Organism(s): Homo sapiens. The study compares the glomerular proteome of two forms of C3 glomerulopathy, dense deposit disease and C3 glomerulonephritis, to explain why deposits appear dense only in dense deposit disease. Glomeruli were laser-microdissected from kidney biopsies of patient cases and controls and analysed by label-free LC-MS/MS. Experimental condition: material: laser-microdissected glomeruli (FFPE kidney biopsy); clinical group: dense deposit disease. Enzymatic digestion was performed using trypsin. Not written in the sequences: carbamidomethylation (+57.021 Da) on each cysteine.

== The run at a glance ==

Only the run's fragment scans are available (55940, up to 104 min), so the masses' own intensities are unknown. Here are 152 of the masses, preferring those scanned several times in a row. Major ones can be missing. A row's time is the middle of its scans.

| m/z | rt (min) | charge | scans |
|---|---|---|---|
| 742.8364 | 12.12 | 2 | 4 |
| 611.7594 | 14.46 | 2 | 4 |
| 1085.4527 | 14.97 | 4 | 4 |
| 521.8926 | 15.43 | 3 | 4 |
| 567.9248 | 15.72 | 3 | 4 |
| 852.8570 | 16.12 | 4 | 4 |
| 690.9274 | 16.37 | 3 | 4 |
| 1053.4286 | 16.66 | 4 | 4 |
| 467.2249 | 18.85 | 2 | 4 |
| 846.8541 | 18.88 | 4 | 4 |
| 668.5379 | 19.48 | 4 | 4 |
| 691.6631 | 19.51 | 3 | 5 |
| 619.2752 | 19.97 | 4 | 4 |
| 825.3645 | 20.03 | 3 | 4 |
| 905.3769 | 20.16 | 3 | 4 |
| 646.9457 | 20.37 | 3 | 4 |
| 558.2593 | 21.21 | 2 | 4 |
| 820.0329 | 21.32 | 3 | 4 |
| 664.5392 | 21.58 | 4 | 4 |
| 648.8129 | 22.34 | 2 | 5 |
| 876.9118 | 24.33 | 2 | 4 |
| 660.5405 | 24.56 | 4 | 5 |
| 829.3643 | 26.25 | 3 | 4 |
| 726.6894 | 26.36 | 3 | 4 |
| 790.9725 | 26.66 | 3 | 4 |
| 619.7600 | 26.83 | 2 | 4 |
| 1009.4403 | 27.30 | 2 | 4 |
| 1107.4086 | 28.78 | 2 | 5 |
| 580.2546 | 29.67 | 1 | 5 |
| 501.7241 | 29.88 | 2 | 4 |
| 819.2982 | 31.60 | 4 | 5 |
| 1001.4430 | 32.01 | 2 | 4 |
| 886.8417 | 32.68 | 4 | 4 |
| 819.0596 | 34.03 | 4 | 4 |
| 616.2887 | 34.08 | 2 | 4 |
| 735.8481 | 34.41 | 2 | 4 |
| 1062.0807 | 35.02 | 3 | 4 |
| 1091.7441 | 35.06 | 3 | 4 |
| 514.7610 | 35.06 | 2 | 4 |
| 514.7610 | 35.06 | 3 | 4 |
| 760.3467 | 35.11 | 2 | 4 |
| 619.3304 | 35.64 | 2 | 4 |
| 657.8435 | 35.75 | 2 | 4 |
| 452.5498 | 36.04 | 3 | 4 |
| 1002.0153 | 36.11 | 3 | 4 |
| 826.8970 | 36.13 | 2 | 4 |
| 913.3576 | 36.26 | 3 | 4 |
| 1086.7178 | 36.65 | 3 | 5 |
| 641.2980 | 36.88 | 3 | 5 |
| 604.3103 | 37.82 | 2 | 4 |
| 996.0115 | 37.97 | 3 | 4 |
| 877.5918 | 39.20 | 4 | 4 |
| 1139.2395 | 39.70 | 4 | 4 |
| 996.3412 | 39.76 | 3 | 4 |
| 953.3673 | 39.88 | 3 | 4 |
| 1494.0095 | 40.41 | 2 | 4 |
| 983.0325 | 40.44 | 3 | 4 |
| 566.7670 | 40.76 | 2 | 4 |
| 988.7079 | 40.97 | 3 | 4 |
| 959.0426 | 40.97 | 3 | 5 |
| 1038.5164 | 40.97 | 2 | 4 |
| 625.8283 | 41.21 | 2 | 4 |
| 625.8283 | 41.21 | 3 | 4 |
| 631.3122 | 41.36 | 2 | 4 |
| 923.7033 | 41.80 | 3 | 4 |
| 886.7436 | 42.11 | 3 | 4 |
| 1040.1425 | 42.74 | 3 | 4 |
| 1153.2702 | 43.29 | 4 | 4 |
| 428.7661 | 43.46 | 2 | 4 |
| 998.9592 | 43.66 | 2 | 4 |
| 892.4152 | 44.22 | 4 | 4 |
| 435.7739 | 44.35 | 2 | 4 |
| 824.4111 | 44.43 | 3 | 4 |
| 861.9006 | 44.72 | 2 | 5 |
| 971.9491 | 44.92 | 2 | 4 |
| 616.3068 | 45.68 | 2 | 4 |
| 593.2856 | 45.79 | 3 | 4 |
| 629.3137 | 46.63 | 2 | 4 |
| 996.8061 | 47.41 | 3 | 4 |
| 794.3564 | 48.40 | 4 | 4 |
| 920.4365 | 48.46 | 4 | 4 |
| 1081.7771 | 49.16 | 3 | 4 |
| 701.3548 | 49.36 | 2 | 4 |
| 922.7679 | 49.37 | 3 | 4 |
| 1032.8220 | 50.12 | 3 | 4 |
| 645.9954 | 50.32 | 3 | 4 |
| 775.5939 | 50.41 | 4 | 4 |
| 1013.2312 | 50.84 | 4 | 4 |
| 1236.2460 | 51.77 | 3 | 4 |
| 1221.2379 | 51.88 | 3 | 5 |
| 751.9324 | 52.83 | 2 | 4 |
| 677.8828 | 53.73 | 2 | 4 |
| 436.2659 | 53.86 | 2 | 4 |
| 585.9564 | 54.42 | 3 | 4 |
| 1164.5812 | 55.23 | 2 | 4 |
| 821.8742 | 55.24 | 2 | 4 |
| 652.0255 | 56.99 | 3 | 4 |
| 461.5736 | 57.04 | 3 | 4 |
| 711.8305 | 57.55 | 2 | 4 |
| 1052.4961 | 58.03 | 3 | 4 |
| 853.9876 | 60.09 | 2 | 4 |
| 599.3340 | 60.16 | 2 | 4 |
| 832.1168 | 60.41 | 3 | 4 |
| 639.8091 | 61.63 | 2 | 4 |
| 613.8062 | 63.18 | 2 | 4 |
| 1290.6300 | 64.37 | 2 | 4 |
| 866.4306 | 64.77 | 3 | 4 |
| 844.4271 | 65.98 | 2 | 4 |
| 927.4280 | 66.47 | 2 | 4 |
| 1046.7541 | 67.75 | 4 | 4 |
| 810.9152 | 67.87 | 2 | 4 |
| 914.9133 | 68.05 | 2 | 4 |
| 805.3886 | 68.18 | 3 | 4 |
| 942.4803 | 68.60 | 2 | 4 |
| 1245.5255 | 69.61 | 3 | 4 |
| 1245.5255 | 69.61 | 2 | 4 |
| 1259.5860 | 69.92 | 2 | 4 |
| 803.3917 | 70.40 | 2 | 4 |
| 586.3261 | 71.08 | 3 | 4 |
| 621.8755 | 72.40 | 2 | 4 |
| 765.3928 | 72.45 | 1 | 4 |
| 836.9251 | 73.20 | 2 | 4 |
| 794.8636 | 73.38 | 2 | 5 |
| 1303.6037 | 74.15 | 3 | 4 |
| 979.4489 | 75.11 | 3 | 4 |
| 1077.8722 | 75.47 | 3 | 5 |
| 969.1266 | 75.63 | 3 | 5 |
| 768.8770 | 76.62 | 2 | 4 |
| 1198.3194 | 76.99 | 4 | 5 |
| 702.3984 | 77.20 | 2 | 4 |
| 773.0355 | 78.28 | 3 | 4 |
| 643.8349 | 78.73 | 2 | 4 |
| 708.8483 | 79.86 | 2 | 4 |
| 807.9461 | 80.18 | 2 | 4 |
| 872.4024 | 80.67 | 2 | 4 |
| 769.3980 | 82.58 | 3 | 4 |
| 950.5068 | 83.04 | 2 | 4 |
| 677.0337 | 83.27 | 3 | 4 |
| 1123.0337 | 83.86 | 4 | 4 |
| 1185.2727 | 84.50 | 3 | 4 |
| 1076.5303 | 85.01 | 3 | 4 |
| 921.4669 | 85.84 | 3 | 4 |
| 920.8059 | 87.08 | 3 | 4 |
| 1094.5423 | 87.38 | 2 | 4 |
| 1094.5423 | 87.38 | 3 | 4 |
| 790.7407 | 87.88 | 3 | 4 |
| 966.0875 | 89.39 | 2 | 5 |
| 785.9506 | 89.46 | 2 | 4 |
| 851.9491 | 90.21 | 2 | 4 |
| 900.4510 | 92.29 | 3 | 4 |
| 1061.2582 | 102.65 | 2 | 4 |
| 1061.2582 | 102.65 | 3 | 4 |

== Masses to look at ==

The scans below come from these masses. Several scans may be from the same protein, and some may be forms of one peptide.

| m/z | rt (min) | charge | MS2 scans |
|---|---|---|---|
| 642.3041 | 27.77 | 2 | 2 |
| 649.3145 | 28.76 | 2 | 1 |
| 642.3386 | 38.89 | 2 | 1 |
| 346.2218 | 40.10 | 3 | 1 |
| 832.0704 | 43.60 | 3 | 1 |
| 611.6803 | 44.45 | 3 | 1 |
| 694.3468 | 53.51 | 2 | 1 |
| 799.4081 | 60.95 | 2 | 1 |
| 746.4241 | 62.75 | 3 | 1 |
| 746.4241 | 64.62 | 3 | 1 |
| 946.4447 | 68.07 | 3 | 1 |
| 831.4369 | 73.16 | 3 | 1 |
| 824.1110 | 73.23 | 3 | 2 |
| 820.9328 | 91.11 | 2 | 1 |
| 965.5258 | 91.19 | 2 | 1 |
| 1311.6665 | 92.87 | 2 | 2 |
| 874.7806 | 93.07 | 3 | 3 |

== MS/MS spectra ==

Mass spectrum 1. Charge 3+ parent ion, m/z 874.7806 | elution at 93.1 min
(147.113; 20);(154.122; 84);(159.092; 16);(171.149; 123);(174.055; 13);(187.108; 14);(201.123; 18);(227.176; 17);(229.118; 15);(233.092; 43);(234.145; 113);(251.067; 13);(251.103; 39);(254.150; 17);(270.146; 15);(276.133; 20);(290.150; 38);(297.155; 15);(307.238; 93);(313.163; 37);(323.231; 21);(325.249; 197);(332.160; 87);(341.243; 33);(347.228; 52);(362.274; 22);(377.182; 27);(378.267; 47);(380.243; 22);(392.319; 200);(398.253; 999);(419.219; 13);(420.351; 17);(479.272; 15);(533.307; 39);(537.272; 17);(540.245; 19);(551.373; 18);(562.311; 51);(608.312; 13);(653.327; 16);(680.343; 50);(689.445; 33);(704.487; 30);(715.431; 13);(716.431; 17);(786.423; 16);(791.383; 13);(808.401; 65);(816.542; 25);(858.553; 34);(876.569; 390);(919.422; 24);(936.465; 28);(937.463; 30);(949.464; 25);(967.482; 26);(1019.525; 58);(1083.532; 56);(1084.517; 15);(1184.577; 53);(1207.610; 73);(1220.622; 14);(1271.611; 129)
What it could be:
* YSVW(+3.99)IGGSILASLSTFQQM(+15.99)WISK (90%)
Peak annotations:
| m/z | ion |
|---|---|
| 147.113 | y1 |
| 234.145 | y2 |
| 347.228 | y3 |
| 533.307 | y4 |
| 680.343 | y5 |
| 808.401 | y6 |
| 936.465 | y7 |
| 1083.532 | y8 |
| 1184.577 | y9 |
| 1271.611 | y10 |
| 251.103 | b2 |
| 540.245 | b4 |
| 653.327 | b5 |
| 967.482 | b9 |
| 791.383 | y6-NH3 |
| 1019.525 | y8-CH4SO |
| 1207.610 | y10-CH4SO |
| 233.092 | b2-H2O |
| 332.160 | b3-H2O |
| 1220.622 | b12-H2O |
| 377.182 | SVW(+3.99) internal |
| 159.092 | immonium W |
| 937.463 | y7+i |

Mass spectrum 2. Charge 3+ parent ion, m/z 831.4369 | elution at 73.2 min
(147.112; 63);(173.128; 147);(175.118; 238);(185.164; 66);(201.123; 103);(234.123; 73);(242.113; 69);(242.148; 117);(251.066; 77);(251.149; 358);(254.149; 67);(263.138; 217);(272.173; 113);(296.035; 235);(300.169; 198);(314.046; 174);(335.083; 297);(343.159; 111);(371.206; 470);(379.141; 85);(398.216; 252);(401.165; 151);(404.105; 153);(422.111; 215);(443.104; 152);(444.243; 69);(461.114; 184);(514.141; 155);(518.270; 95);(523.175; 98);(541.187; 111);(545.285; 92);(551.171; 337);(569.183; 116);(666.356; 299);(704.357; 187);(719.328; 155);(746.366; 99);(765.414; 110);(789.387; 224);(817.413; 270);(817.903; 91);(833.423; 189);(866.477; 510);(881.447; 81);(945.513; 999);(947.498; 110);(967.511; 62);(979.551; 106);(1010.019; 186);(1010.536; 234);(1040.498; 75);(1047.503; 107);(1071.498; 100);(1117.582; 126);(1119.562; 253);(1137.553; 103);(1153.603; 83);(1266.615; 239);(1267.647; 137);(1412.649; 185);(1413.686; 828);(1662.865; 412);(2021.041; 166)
What it could be:
* STATISGLKPGVDYTITVYAVTGR and a sodium ion in place of a proton (+21.982 Da), position not fixed by the fragments (40%)
* something else (60%)
Peak annotations:
| m/z | ion |
|---|---|
| 175.118 | y1 |
| 666.356 | y6 |
| 765.414 | y7 |
| 866.477 | y8 |
| 979.551 | y9 |
| 817.413 | y15²⁺ |
| 881.447 | y16²⁺ |
| 1010.019 | y19²⁺ |
| 242.113 | b3-H2O |
| 343.159 | b4-H2O |

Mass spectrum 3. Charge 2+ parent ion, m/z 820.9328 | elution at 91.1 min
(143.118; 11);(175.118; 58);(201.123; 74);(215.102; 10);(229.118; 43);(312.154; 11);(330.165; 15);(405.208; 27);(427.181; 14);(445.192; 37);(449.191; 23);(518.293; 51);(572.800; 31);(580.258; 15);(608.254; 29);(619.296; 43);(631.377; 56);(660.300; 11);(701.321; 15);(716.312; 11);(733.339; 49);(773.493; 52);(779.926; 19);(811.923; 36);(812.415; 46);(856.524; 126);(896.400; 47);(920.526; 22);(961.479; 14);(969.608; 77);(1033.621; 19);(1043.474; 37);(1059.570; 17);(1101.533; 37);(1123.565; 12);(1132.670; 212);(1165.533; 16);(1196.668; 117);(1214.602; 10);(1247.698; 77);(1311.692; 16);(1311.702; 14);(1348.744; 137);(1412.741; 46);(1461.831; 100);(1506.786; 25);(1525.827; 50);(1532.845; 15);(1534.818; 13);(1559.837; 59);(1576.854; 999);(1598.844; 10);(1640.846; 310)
What it could be:
* DLTDYLM(+15.99)K(+14.02)ILTER (90%)
Peak annotations:
| m/z | ion |
|---|---|
| 175.118 | y1 |
| 405.208 | y3 |
| 518.293 | y4 |
| 631.377 | y5 |
| 773.493 | y6 |
| 920.526 | y7 |
| 1196.668 | y9 |
| 1311.702 | y10 |
| 1412.741 | y11 |
| 1525.827 | y12 |
| 229.118 | b2 |
| 330.165 | b3 |
| 445.192 | b4 |
| 608.254 | b5 |
| 1123.565 | b9 |
| 856.524 | y7-CH4SO |
| 969.608 | y8-CH4SO |
| 1132.670 | y9-CH4SO |
| 1247.698 | y10-CH4SO |
| 1348.744 | y11-CH4SO |
| 1461.831 | y12-CH4SO |
| 312.154 | b3-H2O |
| 427.181 | b4-H2O |
| 1059.570 | b9-CH4SO |
| 201.123 | a2 |
| 580.258 | a5 |
| 811.923 | precursor-H2O²⁺ |
| 812.415 | precursor-NH3²⁺ |
| 1640.846 | precursor |

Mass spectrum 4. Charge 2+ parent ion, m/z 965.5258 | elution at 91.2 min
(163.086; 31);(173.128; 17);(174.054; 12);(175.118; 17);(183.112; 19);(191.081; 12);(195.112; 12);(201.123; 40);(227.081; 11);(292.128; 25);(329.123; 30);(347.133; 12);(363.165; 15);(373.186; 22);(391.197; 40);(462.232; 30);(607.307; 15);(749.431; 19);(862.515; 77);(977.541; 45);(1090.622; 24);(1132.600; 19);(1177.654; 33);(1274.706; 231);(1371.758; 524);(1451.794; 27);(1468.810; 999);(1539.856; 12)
What it could be:
* VTW(+3.99)APPPSIDLTNFLVR (90%)
Peak annotations:
| m/z | ion |
|---|---|
| 175.118 | y1 |
| 749.431 | y6 |
| 862.515 | y7 |
| 977.541 | y8 |
| 1090.622 | y9 |
| 1177.654 | y10 |
| 1274.706 | y11 |
| 1371.758 | y12 |
| 1468.810 | y13 |
| 1539.856 | y14 |
| 201.123 | b2 |
| 391.197 | b3 |
| 462.232 | b4 |
| 1451.794 | y13-NH3 |
| 183.112 | b2-H2O |
| 373.186 | b3-H2O |
| 173.128 | a2 |
| 195.112 | PP internal |
| 292.128 | TW(+3.99) internal |
| 363.165 | TW(+3.99)A internal |
| 607.307 | PPPSID internal |

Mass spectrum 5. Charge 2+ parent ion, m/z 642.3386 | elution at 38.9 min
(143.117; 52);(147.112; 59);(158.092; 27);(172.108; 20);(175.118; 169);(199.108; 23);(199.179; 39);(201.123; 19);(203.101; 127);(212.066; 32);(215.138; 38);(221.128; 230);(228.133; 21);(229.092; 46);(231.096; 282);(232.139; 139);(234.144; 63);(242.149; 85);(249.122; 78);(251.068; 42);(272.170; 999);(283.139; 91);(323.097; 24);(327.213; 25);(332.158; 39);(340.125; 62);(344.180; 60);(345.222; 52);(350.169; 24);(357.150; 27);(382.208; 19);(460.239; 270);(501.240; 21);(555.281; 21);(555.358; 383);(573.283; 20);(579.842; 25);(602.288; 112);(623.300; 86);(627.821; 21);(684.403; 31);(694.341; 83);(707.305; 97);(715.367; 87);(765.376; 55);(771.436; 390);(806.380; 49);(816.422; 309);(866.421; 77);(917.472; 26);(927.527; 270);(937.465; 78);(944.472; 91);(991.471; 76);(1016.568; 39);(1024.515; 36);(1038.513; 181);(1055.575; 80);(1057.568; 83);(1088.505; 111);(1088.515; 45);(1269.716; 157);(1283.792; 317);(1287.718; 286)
What it could be:
* NNQK(+27.99)SEPLIGR (90%)
Peak annotations:
| m/z | ion |
|---|---|
| 175.118 | y1 |
| 232.139 | y2 |
| 345.222 | y3 |
| 555.358 | y5 |
| 684.403 | y6 |
| 771.436 | y7 |
| 927.527 | y8 |
| 1055.575 | y9 |
| 229.092 | b2 |
| 357.150 | b3 |
| 555.281 | b10²⁺ |
| 158.092 | y1-NH3 |
| 327.213 | y3-H2O |
| 212.066 | b2-NH3 |
| 340.125 | b3-NH3 |

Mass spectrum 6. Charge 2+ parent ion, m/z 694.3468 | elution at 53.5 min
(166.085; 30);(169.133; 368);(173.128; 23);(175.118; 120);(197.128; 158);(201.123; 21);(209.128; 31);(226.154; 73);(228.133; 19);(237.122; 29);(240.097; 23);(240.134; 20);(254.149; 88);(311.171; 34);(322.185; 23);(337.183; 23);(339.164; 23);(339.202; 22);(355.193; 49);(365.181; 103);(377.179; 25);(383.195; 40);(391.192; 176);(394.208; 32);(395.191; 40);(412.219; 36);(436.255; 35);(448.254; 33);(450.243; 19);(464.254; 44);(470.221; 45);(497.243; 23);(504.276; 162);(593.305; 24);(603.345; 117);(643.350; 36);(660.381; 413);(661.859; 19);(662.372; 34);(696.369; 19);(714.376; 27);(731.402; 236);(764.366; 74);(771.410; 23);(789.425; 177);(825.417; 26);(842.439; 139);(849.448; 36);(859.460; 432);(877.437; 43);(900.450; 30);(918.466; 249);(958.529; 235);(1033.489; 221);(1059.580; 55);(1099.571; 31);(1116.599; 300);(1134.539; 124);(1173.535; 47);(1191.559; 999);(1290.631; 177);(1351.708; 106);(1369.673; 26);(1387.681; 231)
What it could be:
* PVGTDEEPLQFR (99%)
Peak annotations:
| m/z | ion |
|---|---|
| 175.118 | y1 |
| 322.185 | y2 |
| 450.243 | y3 |
| 660.381 | y5 |
| 789.425 | y6 |
| 918.466 | y7 |
| 1033.489 | y8 |
| 1134.539 | y9 |
| 1191.559 | y10 |
| 1290.631 | y11 |
| 197.128 | b2 |
| 254.149 | b3 |
| 355.193 | b4 |
| 470.221 | b5 |
| 643.350 | y5-NH3 |
| 771.410 | y6-H2O |
| 900.450 | y7-H2O |
| 1173.535 | y10-H2O |
| 337.183 | b4-H2O |
| 169.133 | a2 |
| 226.154 | a3 |
| 1387.681 | precursor |
| 339.202 | PLQ internal |

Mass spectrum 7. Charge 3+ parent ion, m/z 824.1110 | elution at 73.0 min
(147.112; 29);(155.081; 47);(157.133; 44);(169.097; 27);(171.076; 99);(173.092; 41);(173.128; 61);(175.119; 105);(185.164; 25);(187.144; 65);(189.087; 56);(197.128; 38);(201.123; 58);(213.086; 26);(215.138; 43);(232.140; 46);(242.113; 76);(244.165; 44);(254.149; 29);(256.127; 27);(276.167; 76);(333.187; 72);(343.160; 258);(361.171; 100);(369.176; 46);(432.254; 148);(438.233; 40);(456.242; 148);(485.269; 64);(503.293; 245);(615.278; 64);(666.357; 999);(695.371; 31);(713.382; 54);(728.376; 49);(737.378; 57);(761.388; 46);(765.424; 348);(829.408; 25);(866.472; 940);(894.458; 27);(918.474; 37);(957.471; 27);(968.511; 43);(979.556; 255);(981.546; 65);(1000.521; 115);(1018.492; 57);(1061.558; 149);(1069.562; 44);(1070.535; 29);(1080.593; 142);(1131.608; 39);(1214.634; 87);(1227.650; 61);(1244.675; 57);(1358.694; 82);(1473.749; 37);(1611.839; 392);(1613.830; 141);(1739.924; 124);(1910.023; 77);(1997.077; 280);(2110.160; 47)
What it could be:
* STATISGLKPGVDYTITVYAVTGR (99%)
Peak annotations:
| m/z | ion |
|---|---|
| 175.119 | y1 |
| 232.140 | y2 |
| 333.187 | y3 |
| 432.254 | y4 |
| 503.293 | y5 |
| 666.357 | y6 |
| 765.424 | y7 |
| 866.472 | y8 |
| 979.556 | y9 |
| 1080.593 | y10 |
| 1358.694 | y12 |
| 1611.839 | y15 |
| 1739.924 | y16 |
| 1910.023 | y18 |
| 1997.077 | y19 |
| 2110.160 | y20 |
| 189.087 | b2 |
| 361.171 | b4 |
| 1227.650 | b13 |
| 1069.562 | b21²⁺ |
| 171.076 | b2-H2O |
| 242.113 | b3-H2O |
| 343.160 | b4-H2O |
| 456.242 | b5-H2O |
| 713.382 | b8-H2O |
| 1473.749 | b15-H2O |
| 737.378 | b15-H2O²⁺ |
| 155.081 | PG internal |
| 173.092 | TA internal |
| 173.128 | IS-CO internal |
| 187.144 | TI-CO internal |
| 197.128 | TI-H2O internal |
| 201.123 | IS internal |
| 215.138 | TI internal |
| 254.149 | PGV internal |
| 369.176 | PGVD internal |

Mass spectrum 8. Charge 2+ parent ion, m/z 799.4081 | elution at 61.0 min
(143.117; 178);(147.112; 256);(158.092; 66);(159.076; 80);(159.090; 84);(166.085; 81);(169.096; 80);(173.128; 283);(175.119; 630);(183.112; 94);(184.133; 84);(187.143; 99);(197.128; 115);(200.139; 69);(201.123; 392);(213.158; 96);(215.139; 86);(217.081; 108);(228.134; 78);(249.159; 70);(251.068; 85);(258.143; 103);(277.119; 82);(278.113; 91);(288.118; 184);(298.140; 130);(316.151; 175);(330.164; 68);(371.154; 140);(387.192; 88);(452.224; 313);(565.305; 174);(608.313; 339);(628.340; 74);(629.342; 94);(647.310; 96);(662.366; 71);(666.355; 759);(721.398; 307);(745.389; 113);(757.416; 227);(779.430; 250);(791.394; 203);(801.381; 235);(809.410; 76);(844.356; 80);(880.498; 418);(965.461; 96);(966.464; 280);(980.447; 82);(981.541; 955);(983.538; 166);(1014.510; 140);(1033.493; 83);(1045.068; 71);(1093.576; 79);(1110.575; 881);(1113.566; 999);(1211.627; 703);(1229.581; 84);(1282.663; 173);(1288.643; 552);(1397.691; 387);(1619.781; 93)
What it could be:
* VTDATETTITISW(+3.99)R (90%)
Peak annotations:
| m/z | ion |
|---|---|
| 175.119 | y1 |
| 452.224 | y3 |
| 565.305 | y4 |
| 666.355 | y5 |
| 779.430 | y6 |
| 880.498 | y7 |
| 981.541 | y8 |
| 1110.575 | y9 |
| 1211.627 | y10 |
| 1282.663 | y11 |
| 1397.691 | y12 |
| 201.123 | b2 |
| 316.151 | b3 |
| 387.192 | b4 |
| 1033.493 | b10 |
| 158.092 | y1-NH3 |
| 183.112 | b2-H2O |
| 298.140 | b3-H2O |
| 173.128 | a2 |
| 187.143 | TI-CO internal |
| 197.128 | TI-H2O internal |
| 215.139 | TI internal |
| 217.081 | TD internal |
| 278.113 | SW(+3.99) internal |
| 288.118 | TDA internal |
| 159.090 | immonium W |

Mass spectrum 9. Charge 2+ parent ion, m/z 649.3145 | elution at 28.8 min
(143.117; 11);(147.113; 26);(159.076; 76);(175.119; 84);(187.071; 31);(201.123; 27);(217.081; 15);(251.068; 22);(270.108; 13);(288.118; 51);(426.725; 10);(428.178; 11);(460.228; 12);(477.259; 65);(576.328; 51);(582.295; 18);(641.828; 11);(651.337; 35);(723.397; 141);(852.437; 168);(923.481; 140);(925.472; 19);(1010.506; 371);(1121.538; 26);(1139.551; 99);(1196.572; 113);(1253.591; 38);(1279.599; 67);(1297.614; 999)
What it could be:
* TGESAEFVCK(+14.02)R (90%)
Peak annotations:
| m/z | ion |
|---|---|
| 175.119 | y1 |
| 477.259 | y3 |
| 576.328 | y4 |
| 723.397 | y5 |
| 852.437 | y6 |
| 426.725 | y6²⁺ |
| 923.481 | y7 |
| 1010.506 | y8 |
| 1139.551 | y9 |
| 1196.572 | y10 |
| 159.076 | b2 |
| 288.118 | b3 |
| 460.228 | y3-NH3 |
| 1121.538 | y9-H2O |
| 270.108 | b3-H2O |
| 428.178 | b5-H2O |
| 1297.614 | precursor |
| 187.071 | GE internal |
| 217.081 | ES internal |

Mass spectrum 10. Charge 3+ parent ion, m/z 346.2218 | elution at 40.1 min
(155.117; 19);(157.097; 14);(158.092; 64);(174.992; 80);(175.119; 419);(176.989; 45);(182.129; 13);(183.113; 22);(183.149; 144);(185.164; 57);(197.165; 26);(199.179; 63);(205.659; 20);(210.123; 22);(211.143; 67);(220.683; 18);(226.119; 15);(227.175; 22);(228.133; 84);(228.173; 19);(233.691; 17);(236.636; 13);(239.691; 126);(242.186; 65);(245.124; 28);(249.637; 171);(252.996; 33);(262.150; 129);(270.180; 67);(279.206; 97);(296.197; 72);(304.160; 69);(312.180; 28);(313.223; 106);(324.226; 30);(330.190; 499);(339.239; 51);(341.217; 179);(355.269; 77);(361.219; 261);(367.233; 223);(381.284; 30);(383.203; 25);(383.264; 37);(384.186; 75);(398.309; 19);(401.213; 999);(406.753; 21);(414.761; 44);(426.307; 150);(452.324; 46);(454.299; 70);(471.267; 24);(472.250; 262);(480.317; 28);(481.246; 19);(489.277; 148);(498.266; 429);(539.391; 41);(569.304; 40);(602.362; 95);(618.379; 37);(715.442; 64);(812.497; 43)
What it could be:
* IKIIAPPER (99%)
Peak annotations:
| m/z | ion |
|---|---|
| 175.119 | y1 |
| 304.160 | y2 |
| 401.213 | y3 |
| 498.266 | y4 |
| 249.637 | y4²⁺ |
| 569.304 | y5 |
| 228.133 | y6³⁺ |
| 242.186 | b2 |
| 355.269 | b3 |
| 539.391 | b5 |
| 158.092 | y1-NH3 |
| 383.203 | y3-H2O |
| 384.186 | y3-NH3 |
| 426.307 | KIIA internal |

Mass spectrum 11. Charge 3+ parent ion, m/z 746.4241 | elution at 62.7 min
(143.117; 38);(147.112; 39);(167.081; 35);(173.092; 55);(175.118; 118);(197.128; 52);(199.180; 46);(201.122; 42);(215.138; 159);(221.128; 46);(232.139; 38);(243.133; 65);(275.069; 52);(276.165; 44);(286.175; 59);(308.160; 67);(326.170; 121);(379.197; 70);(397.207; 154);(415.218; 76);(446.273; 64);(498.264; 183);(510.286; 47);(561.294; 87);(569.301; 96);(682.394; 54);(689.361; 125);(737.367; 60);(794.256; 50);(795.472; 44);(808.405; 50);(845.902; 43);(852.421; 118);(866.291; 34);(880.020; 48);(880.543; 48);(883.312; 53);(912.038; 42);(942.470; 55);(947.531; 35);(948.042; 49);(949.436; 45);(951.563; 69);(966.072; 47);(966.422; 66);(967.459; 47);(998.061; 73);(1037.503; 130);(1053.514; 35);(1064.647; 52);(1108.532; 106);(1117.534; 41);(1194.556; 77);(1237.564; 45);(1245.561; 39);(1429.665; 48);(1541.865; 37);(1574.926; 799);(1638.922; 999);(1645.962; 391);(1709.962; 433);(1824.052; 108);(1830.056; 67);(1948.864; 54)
Compared with scan 10, this peptide measures about 1200.61 Da heavier. Shared peaks include that scan's y1, y4 and y5.
What it could be:
* EITALAPSTM(+15.99)K(+42.01)IKIIAPPER (55%)
* EITALAPSTM(+15.99)KIK(+42.01)IIAPPER (25%)
* something else (20%)
Too few site-determining ions to place the modification firmly.
Peak annotations for the leading candidate:
| m/z | ion |
|---|---|
| 175.118 | y1 |
| 498.264 | y4 |
| 569.301 | y5 |
| 682.394 | y6 |
| 795.472 | y7 |
| 1541.865 | y13 |
| 1638.922 | y14 |
| 1709.962 | y15 |
| 912.038 | y16²⁺ |
| 947.531 | y17²⁺ |
| 998.061 | y18²⁺ |
| 243.133 | b2 |
| 415.218 | b4 |
| 1574.926 | y14-CH4SO |
| 1645.962 | y15-CH4SO |
| 880.020 | y16-CH4SO²⁺ |
| 966.072 | y18-CH4SO²⁺ |
| 326.170 | b3-H2O |
| 397.207 | b4-H2O |
| 510.286 | b5-H2O |
| 215.138 | a2 |
| 173.092 | TA internal |
| 286.175 | ITA internal |
| 143.117 | immonium K(ac) |

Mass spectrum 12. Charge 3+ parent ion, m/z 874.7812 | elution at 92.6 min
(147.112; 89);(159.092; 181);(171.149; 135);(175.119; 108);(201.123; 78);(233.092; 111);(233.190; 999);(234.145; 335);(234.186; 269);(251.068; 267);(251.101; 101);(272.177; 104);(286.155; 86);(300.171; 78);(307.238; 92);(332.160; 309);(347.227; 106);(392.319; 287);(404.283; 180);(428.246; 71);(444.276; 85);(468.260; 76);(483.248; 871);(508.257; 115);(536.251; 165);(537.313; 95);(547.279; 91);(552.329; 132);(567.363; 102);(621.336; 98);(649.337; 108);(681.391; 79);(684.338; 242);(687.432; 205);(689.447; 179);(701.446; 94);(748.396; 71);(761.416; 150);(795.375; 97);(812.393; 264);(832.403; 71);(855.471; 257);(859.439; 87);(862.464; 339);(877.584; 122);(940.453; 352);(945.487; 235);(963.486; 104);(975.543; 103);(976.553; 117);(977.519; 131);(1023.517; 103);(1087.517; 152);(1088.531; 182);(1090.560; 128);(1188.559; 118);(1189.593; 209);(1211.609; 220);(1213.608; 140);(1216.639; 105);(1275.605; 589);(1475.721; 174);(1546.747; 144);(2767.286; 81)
Same precursor as scan 1 and at about the same time. A modification may sit on another residue here, which would move the fragments between the two sites. Recurring here: scan 1's b2, y1, y2 and y3.
What it could be:
* YSVWIGGSILASLSTFQQM(+15.99)W(+3.99)ISK (90%)
Peak annotations:
| m/z | ion |
|---|---|
| 147.112 | y1 |
| 234.145 | y2 |
| 347.227 | y3 |
| 537.313 | y4 |
| 684.338 | y5 |
| 812.393 | y6 |
| 940.453 | y7 |
| 1087.517 | y8 |
| 1188.559 | y9 |
| 1275.605 | y10 |
| 1475.721 | y12 |
| 1546.747 | y13 |
| 251.101 | b2 |
| 536.251 | b4 |
| 649.337 | b5 |
| 963.486 | b9 |
| 748.396 | y6-CH4SO |
| 795.375 | y6-NH3 |
| 1023.517 | y8-CH4SO |
| 1211.609 | y10-CH4SO |
| 233.092 | b2-H2O |
| 332.160 | b3-H2O |
| 832.403 | b8-H2O |
| 945.487 | b9-H2O |
| 1216.639 | b12-H2O |
| 508.257 | a4 |
| 621.336 | a5 |
| 159.092 | immonium W |

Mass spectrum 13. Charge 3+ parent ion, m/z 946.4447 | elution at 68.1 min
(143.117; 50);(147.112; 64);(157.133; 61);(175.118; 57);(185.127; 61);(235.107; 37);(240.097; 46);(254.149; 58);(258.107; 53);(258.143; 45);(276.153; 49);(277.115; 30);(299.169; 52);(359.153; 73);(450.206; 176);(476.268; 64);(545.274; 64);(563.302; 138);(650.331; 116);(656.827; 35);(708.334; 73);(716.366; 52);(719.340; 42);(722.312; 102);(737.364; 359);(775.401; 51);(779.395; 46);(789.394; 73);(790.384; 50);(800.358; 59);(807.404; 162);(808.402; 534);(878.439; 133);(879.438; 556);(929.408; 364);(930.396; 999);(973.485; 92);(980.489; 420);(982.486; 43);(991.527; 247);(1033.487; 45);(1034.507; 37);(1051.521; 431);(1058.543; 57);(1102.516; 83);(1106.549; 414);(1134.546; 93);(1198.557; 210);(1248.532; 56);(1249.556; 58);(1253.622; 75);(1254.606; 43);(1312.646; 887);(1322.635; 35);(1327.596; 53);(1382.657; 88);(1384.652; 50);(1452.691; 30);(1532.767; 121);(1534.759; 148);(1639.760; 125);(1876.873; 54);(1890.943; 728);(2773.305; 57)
What it could be:
* EK(+14.02)LCYVALDFEQEM(+15.99)ATAASSSSLEK (75%)
* E(+14.02)KLCYVALDFEQEM(+15.99)ATAASSSSLEK (15%)
Too few site-determining ions to place the modification firmly.
Peak annotations for the leading candidate:
| m/z | ion |
|---|---|
| 147.112 | y1 |
| 276.153 | y2 |
| 476.268 | y4 |
| 563.302 | y5 |
| 650.331 | y6 |
| 737.364 | y7 |
| 808.402 | y8 |
| 879.438 | y9 |
| 980.489 | y10 |
| 1051.521 | y11 |
| 1198.557 | y12 |
| 1327.596 | y13 |
| 545.274 | b4 |
| 708.334 | b5 |
| 807.404 | b6 |
| 878.439 | b7 |
| 991.527 | b8 |
| 1106.549 | b9 |
| 1253.622 | b10 |
| 1382.657 | b11 |
| 1639.760 | b13 |
| 258.143 | y2-H2O |
| 254.149 | b2-H2O |
| 789.394 | b6-H2O |
| 790.384 | b6-NH3 |
| 157.133 | AL-CO internal |
| 185.127 | AL internal |
| 240.097 | EQ-H2O internal |
| 258.107 | EQ internal |
| 277.115 | FE internal |

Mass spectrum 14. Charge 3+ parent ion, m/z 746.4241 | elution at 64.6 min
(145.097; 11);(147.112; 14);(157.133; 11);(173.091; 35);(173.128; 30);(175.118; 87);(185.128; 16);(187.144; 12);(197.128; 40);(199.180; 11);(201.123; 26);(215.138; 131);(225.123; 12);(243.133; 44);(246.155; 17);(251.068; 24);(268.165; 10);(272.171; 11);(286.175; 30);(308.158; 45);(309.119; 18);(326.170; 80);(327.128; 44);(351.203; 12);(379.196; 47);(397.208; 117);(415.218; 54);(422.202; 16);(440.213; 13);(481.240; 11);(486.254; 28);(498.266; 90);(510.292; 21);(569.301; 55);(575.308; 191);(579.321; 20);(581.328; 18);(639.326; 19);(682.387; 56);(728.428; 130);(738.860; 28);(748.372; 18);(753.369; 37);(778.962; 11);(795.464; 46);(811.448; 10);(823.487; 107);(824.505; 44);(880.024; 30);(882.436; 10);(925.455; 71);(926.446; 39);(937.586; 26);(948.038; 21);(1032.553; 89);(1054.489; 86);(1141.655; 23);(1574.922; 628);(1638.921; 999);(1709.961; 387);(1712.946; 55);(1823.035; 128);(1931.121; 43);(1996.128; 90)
What it could be:
* EITALAPSTM(+15.99)K(+42.01)IKIIAPPER (20%)
* EITALAPSTM(+15.99)KIK(+42.01)IIAPPER (15%)
* something else (65%)
Too few site-determining ions to place the modification firmly.
Peak annotations for the leading candidate:
| m/z | ion |
|---|---|
| 175.118 | y1 |
| 498.266 | y4 |
| 569.301 | y5 |
| 682.387 | y6 |
| 795.464 | y7 |
| 1638.921 | y14 |
| 1709.961 | y15 |
| 1823.035 | y16 |
| 243.133 | b2 |
| 415.218 | b4 |
| 481.240 | y4-NH3 |
| 1574.922 | y14-CH4SO |
| 811.448 | y14-NH3²⁺ |
| 1931.121 | y18-CH4SO |
| 225.123 | b2-H2O |
| 326.170 | b3-H2O |
| 397.208 | b4-H2O |
| 510.292 | b5-H2O |
| 581.328 | b6-H2O |
| 215.138 | a2 |
| 145.097 | TA-CO internal |
| 157.133 | AL-CO internal |
| 173.091 | TA internal |
| 185.128 | AL internal |
| 268.165 | ITA-H2O internal |
| 286.175 | ITA internal |

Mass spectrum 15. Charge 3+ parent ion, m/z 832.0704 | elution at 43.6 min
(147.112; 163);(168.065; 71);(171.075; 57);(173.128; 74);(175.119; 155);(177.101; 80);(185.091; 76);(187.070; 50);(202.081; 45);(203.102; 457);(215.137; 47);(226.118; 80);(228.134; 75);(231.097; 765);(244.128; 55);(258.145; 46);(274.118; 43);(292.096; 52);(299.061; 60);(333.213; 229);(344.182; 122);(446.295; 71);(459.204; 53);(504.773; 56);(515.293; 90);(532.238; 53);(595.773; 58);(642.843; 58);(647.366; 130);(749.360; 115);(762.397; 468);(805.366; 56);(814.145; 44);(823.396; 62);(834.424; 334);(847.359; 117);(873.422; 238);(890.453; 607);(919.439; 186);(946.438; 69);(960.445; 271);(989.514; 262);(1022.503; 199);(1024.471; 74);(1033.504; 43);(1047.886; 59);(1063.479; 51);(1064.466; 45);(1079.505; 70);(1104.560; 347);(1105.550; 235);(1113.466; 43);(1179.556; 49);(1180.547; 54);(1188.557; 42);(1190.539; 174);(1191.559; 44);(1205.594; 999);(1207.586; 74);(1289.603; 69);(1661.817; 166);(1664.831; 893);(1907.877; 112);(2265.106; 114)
What it could be:
* TEIDKPSQM(+31.99)QVTDVQDNSISVK (85%)
* something else (15%)
Peak annotations:
| m/z | ion |
|---|---|
| 147.112 | y1 |
| 333.213 | y3 |
| 446.295 | y4 |
| 647.366 | y6 |
| 762.397 | y7 |
| 890.453 | y8 |
| 989.514 | y9 |
| 1104.560 | y10 |
| 1205.594 | y11 |
| 1907.877 | y17 |
| 231.097 | b2 |
| 344.182 | b3 |
| 459.204 | b4 |
| 1190.539 | b10 |
| 595.773 | b10²⁺ |
| 1289.603 | b11 |
| 215.137 | y4-NH3²⁺ |
| 873.422 | y8-NH3 |
| 1188.557 | y11-NH3 |
| 203.102 | a2 |
| 185.091 | PS internal |
| 202.081 | NS internal |
| 228.134 | QV internal |
| 244.128 | DK internal |
| 292.096 | QM(+31.99) internal |

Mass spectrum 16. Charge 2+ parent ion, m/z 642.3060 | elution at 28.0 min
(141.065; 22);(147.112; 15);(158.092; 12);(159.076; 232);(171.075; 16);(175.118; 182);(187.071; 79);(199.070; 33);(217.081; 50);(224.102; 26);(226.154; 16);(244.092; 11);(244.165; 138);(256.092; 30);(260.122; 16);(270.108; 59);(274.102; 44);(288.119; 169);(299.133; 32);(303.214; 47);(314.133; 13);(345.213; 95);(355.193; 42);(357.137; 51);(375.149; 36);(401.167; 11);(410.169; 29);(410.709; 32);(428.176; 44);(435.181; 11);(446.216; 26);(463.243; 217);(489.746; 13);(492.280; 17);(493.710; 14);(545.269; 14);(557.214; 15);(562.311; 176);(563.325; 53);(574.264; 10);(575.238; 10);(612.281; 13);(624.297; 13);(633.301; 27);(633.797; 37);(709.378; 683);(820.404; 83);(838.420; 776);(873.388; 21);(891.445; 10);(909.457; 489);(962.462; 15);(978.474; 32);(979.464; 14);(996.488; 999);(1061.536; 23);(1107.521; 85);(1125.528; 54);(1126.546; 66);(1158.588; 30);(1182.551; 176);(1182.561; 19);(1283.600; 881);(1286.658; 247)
Relative to scan 9, this peptide measures about 14.02 Da lighter. Recurring here: that scan's b2, b3 and y1. Shifted by that mass: that scan's y3 to 463.243, y4 to 562.311, y5 to 709.378, y6 to 838.420, y7 to 909.457.
What it could be:
* TGESAEFVCKR (99%)
Peak annotations:
| m/z | ion |
|---|---|
| 175.118 | y1 |
| 303.214 | y2 |
| 463.243 | y3 |
| 562.311 | y4 |
| 709.378 | y5 |
| 355.193 | y5²⁺ |
| 838.420 | y6 |
| 909.457 | y7 |
| 996.488 | y8 |
| 1125.528 | y9 |
| 1182.561 | y10 |
| 159.076 | b2 |
| 288.119 | b3 |
| 375.149 | b4 |
| 158.092 | y1-NH3 |
| 446.216 | y3-NH3 |
| 820.404 | y6-H2O |
| 410.709 | y6-H2O²⁺ |
| 891.445 | y7-H2O |
| 978.474 | y8-H2O |
| 979.464 | y8-NH3 |
| 489.746 | y8-H2O²⁺ |
| 1107.521 | y9-H2O |
| 141.065 | b2-H2O |
| 270.108 | b3-H2O |
| 357.137 | b4-H2O |
| 428.176 | b5-H2O |
| 557.214 | b6-H2O |
| 260.122 | a3 |
| 633.301 | precursor-H2O²⁺ |
| 1283.600 | precursor |
| 187.071 | GE internal |
| 199.070 | ES-H2O internal |
| 217.081 | ES internal |
| 256.092 | GES-H2O internal |
| 274.102 | GES internal |
| 633.797 | precursor-H2O²⁺+i |

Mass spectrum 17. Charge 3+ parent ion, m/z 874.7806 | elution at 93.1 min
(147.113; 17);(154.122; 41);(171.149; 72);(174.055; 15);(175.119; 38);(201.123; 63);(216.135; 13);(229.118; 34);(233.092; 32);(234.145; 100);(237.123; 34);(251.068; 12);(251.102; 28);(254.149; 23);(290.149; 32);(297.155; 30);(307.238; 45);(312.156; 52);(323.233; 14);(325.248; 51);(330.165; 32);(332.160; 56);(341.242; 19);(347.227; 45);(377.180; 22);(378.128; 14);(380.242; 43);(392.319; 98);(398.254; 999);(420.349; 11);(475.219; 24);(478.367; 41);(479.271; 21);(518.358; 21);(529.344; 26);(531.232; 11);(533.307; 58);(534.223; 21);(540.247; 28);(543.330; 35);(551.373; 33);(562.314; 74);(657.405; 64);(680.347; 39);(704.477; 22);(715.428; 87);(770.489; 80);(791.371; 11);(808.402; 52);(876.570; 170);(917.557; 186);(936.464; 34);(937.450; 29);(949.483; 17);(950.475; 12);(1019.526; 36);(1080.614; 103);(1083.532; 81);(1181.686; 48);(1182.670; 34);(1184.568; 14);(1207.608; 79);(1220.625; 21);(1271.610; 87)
Same precursor as scan 1 and at about the same time. Shared peaks include scan 1's y3, y4, y5, y6, y7, y8, y9 and y10.
What it could be:
* YSVW(+3.99)IGGSILASLSTFQQM(+15.99)WISK (90%)
Peak annotations:
| m/z | ion |
|---|---|
| 147.113 | y1 |
| 234.145 | y2 |
| 347.227 | y3 |
| 533.307 | y4 |
| 680.347 | y5 |
| 808.402 | y6 |
| 936.464 | y7 |
| 1083.532 | y8 |
| 1184.568 | y9 |
| 1271.610 | y10 |
| 251.102 | b2 |
| 540.247 | b4 |
| 216.135 | y2-H2O |
| 791.371 | y6-NH3 |
| 1019.526 | y8-CH4SO |
| 1207.608 | y10-CH4SO |
| 233.092 | b2-H2O |
| 332.160 | b3-H2O |
| 949.483 | b9-H2O |
| 1220.625 | b12-H2O |

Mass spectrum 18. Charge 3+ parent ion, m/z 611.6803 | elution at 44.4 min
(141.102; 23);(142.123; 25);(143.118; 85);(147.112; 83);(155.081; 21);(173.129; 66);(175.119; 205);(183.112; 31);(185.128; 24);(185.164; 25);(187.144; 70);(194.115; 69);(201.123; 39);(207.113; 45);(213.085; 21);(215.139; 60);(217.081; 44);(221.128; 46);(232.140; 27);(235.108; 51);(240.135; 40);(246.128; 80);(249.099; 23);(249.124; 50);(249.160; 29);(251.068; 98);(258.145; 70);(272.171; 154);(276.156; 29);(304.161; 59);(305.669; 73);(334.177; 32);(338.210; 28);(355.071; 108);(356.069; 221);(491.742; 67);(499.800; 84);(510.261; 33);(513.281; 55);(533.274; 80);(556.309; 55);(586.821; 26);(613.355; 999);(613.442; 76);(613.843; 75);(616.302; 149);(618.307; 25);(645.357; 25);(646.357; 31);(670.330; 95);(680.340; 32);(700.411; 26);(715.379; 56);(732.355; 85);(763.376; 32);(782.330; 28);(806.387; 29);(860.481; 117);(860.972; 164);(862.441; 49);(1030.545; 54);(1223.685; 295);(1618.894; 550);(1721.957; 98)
What it could be:
* ITGYIIK(+14.02)YEKPGSPPR (80%)
* ITGYIIKYEK(+14.02)PGSPPR (5%)
Too few site-determining ions to place the modification firmly.
Peak annotations for the leading candidate:
| m/z | ion |
|---|---|
| 175.119 | y1 |
| 272.171 | y2 |
| 513.281 | y5 |
| 305.669 | y6²⁺ |
| 1030.545 | y9 |
| 586.821 | y10²⁺ |
| 1618.894 | y14 |
| 860.481 | y15²⁺ |
| 215.139 | b2 |
| 1223.685 | b10 |
| 187.144 | a2 |
| 334.177 | GYI internal |

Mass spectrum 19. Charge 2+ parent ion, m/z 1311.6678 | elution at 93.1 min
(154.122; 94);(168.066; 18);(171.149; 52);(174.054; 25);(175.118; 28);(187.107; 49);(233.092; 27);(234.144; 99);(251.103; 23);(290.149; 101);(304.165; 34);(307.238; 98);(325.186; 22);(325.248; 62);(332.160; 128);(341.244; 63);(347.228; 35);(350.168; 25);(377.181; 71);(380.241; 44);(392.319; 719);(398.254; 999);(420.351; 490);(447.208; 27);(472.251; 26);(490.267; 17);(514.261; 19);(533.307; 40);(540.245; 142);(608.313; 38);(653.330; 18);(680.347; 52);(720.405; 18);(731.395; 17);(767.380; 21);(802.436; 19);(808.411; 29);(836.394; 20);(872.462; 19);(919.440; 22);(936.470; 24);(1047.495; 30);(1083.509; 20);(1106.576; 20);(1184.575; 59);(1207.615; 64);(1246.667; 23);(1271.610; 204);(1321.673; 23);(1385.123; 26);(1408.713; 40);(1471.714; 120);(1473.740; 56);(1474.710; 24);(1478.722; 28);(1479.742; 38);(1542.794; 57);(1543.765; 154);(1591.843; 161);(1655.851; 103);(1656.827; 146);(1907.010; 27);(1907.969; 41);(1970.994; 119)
Same neutral mass as scan 12, at another charge and at about the same time. A modification may sit on another residue here, which would move the fragments between the two sites. Recurring here: that scan's b2, y2 and y3.
What it could be:
* YSVW(+3.99)IGGSILASLSTFQQM(+15.99)WISK (90%)
Peak annotations:
| m/z | ion |
|---|---|
| 234.144 | y2 |
| 347.228 | y3 |
| 533.307 | y4 |
| 680.347 | y5 |
| 808.411 | y6 |
| 936.470 | y7 |
| 1083.509 | y8 |
| 1184.575 | y9 |
| 1271.610 | y10 |
| 1471.714 | y12 |
| 1655.851 | y14 |
| 251.103 | b2 |
| 350.168 | b3 |
| 540.245 | b4 |
| 653.330 | b5 |
| 767.380 | b7 |
| 872.462 | y7-CH4SO |
| 919.440 | y7-NH3 |
| 1207.615 | y10-CH4SO |
| 1591.843 | y14-CH4SO |
| 233.092 | b2-H2O |
| 332.160 | b3-H2O |
| 836.394 | b8-H2O |
| 377.181 | SVW(+3.99) internal |
| 447.208 | M(+15.99)WI internal |
| 490.267 | SVW(+3.99)I internal |

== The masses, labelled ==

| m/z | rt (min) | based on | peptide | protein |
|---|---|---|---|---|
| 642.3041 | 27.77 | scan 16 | TGESAEFVCKR | CFHR1 |
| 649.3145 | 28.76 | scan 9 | TGESAEFVCK(+14.02)R | CFHR1 |
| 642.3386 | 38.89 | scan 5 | NNQK(+27.99)SEPLIGR | FN1 |
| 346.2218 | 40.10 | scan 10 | IKIIAPPER | ACTG1 (or a close relative) |
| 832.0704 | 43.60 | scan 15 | TEIDKPSQM(+31.99)QVTDVQDNSISVK | FN1 |
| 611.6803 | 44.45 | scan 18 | ITGYIIK(+14.02)YEKPGSPPR (site uncertain) | FN1 |
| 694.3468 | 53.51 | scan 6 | PVGTDEEPLQFR | FN1 |
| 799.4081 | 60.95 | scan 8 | VTDATETTITISW(+3.99)R | FN1 |
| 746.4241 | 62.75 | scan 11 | EITALAPSTM(+15.99)K(+42.01)IKIIAPPER (uncertain) | ACTG1 (or a close relative), if the peptide is right |
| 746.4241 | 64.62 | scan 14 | EITALAPSTM(+15.99)K(+42.01)IKIIAPPER (only a guess) | ACTG1 (or a close relative), if the peptide is right |
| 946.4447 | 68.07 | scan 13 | EK(+14.02)LCYVALDFEQEM(+15.99)ATAASSSSLEK (site uncertain) | ACTG1 (or a close relative) |
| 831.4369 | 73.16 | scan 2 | STATISGLKPGVDYTITVYAVTGR + a sodium ion in place of a proton (+21.982 Da) (site open) (only a guess) | FN1, if the peptide is right |
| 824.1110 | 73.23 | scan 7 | STATISGLKPGVDYTITVYAVTGR | FN1 |
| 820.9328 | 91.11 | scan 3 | DLTDYLM(+15.99)K(+14.02)ILTER | ACTG1 (or a close relative) |
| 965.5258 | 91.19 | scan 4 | VTW(+3.99)APPPSIDLTNFLVR | FN1 |
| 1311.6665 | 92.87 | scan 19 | YSVW(+3.99)IGGSILASLSTFQQM(+15.99)WISK | ACTG1 (or a close relative) |
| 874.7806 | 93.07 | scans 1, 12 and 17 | YSVWIGGSILASLSTFQQM(+15.99)W(+3.99)ISK | ACTG1 (or a close relative) |

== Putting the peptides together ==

- Scans 1, 3, 10, 12, 13, 17 and 19: 4 peptides of Actin, cytoplasmic 2 (ACTG1, P63261). These scans cover residues 184-196, 214-238, 327-335 and 337-359 of its 375 residues. Each could also come from a close relative. Scans 11 and 14 may belong here too.
- Scans 4, 5, 6, 7, 8, 15 and 18: 7 peptides of Fibronectin (FN1, P02751). These scans cover residues 1376-1392, 1592-1615, 1631-1652, 1913-1926, 2021-2036, 2069-2079 and 2229-2240 of its 2477 residues. Scan 2 may belong here too.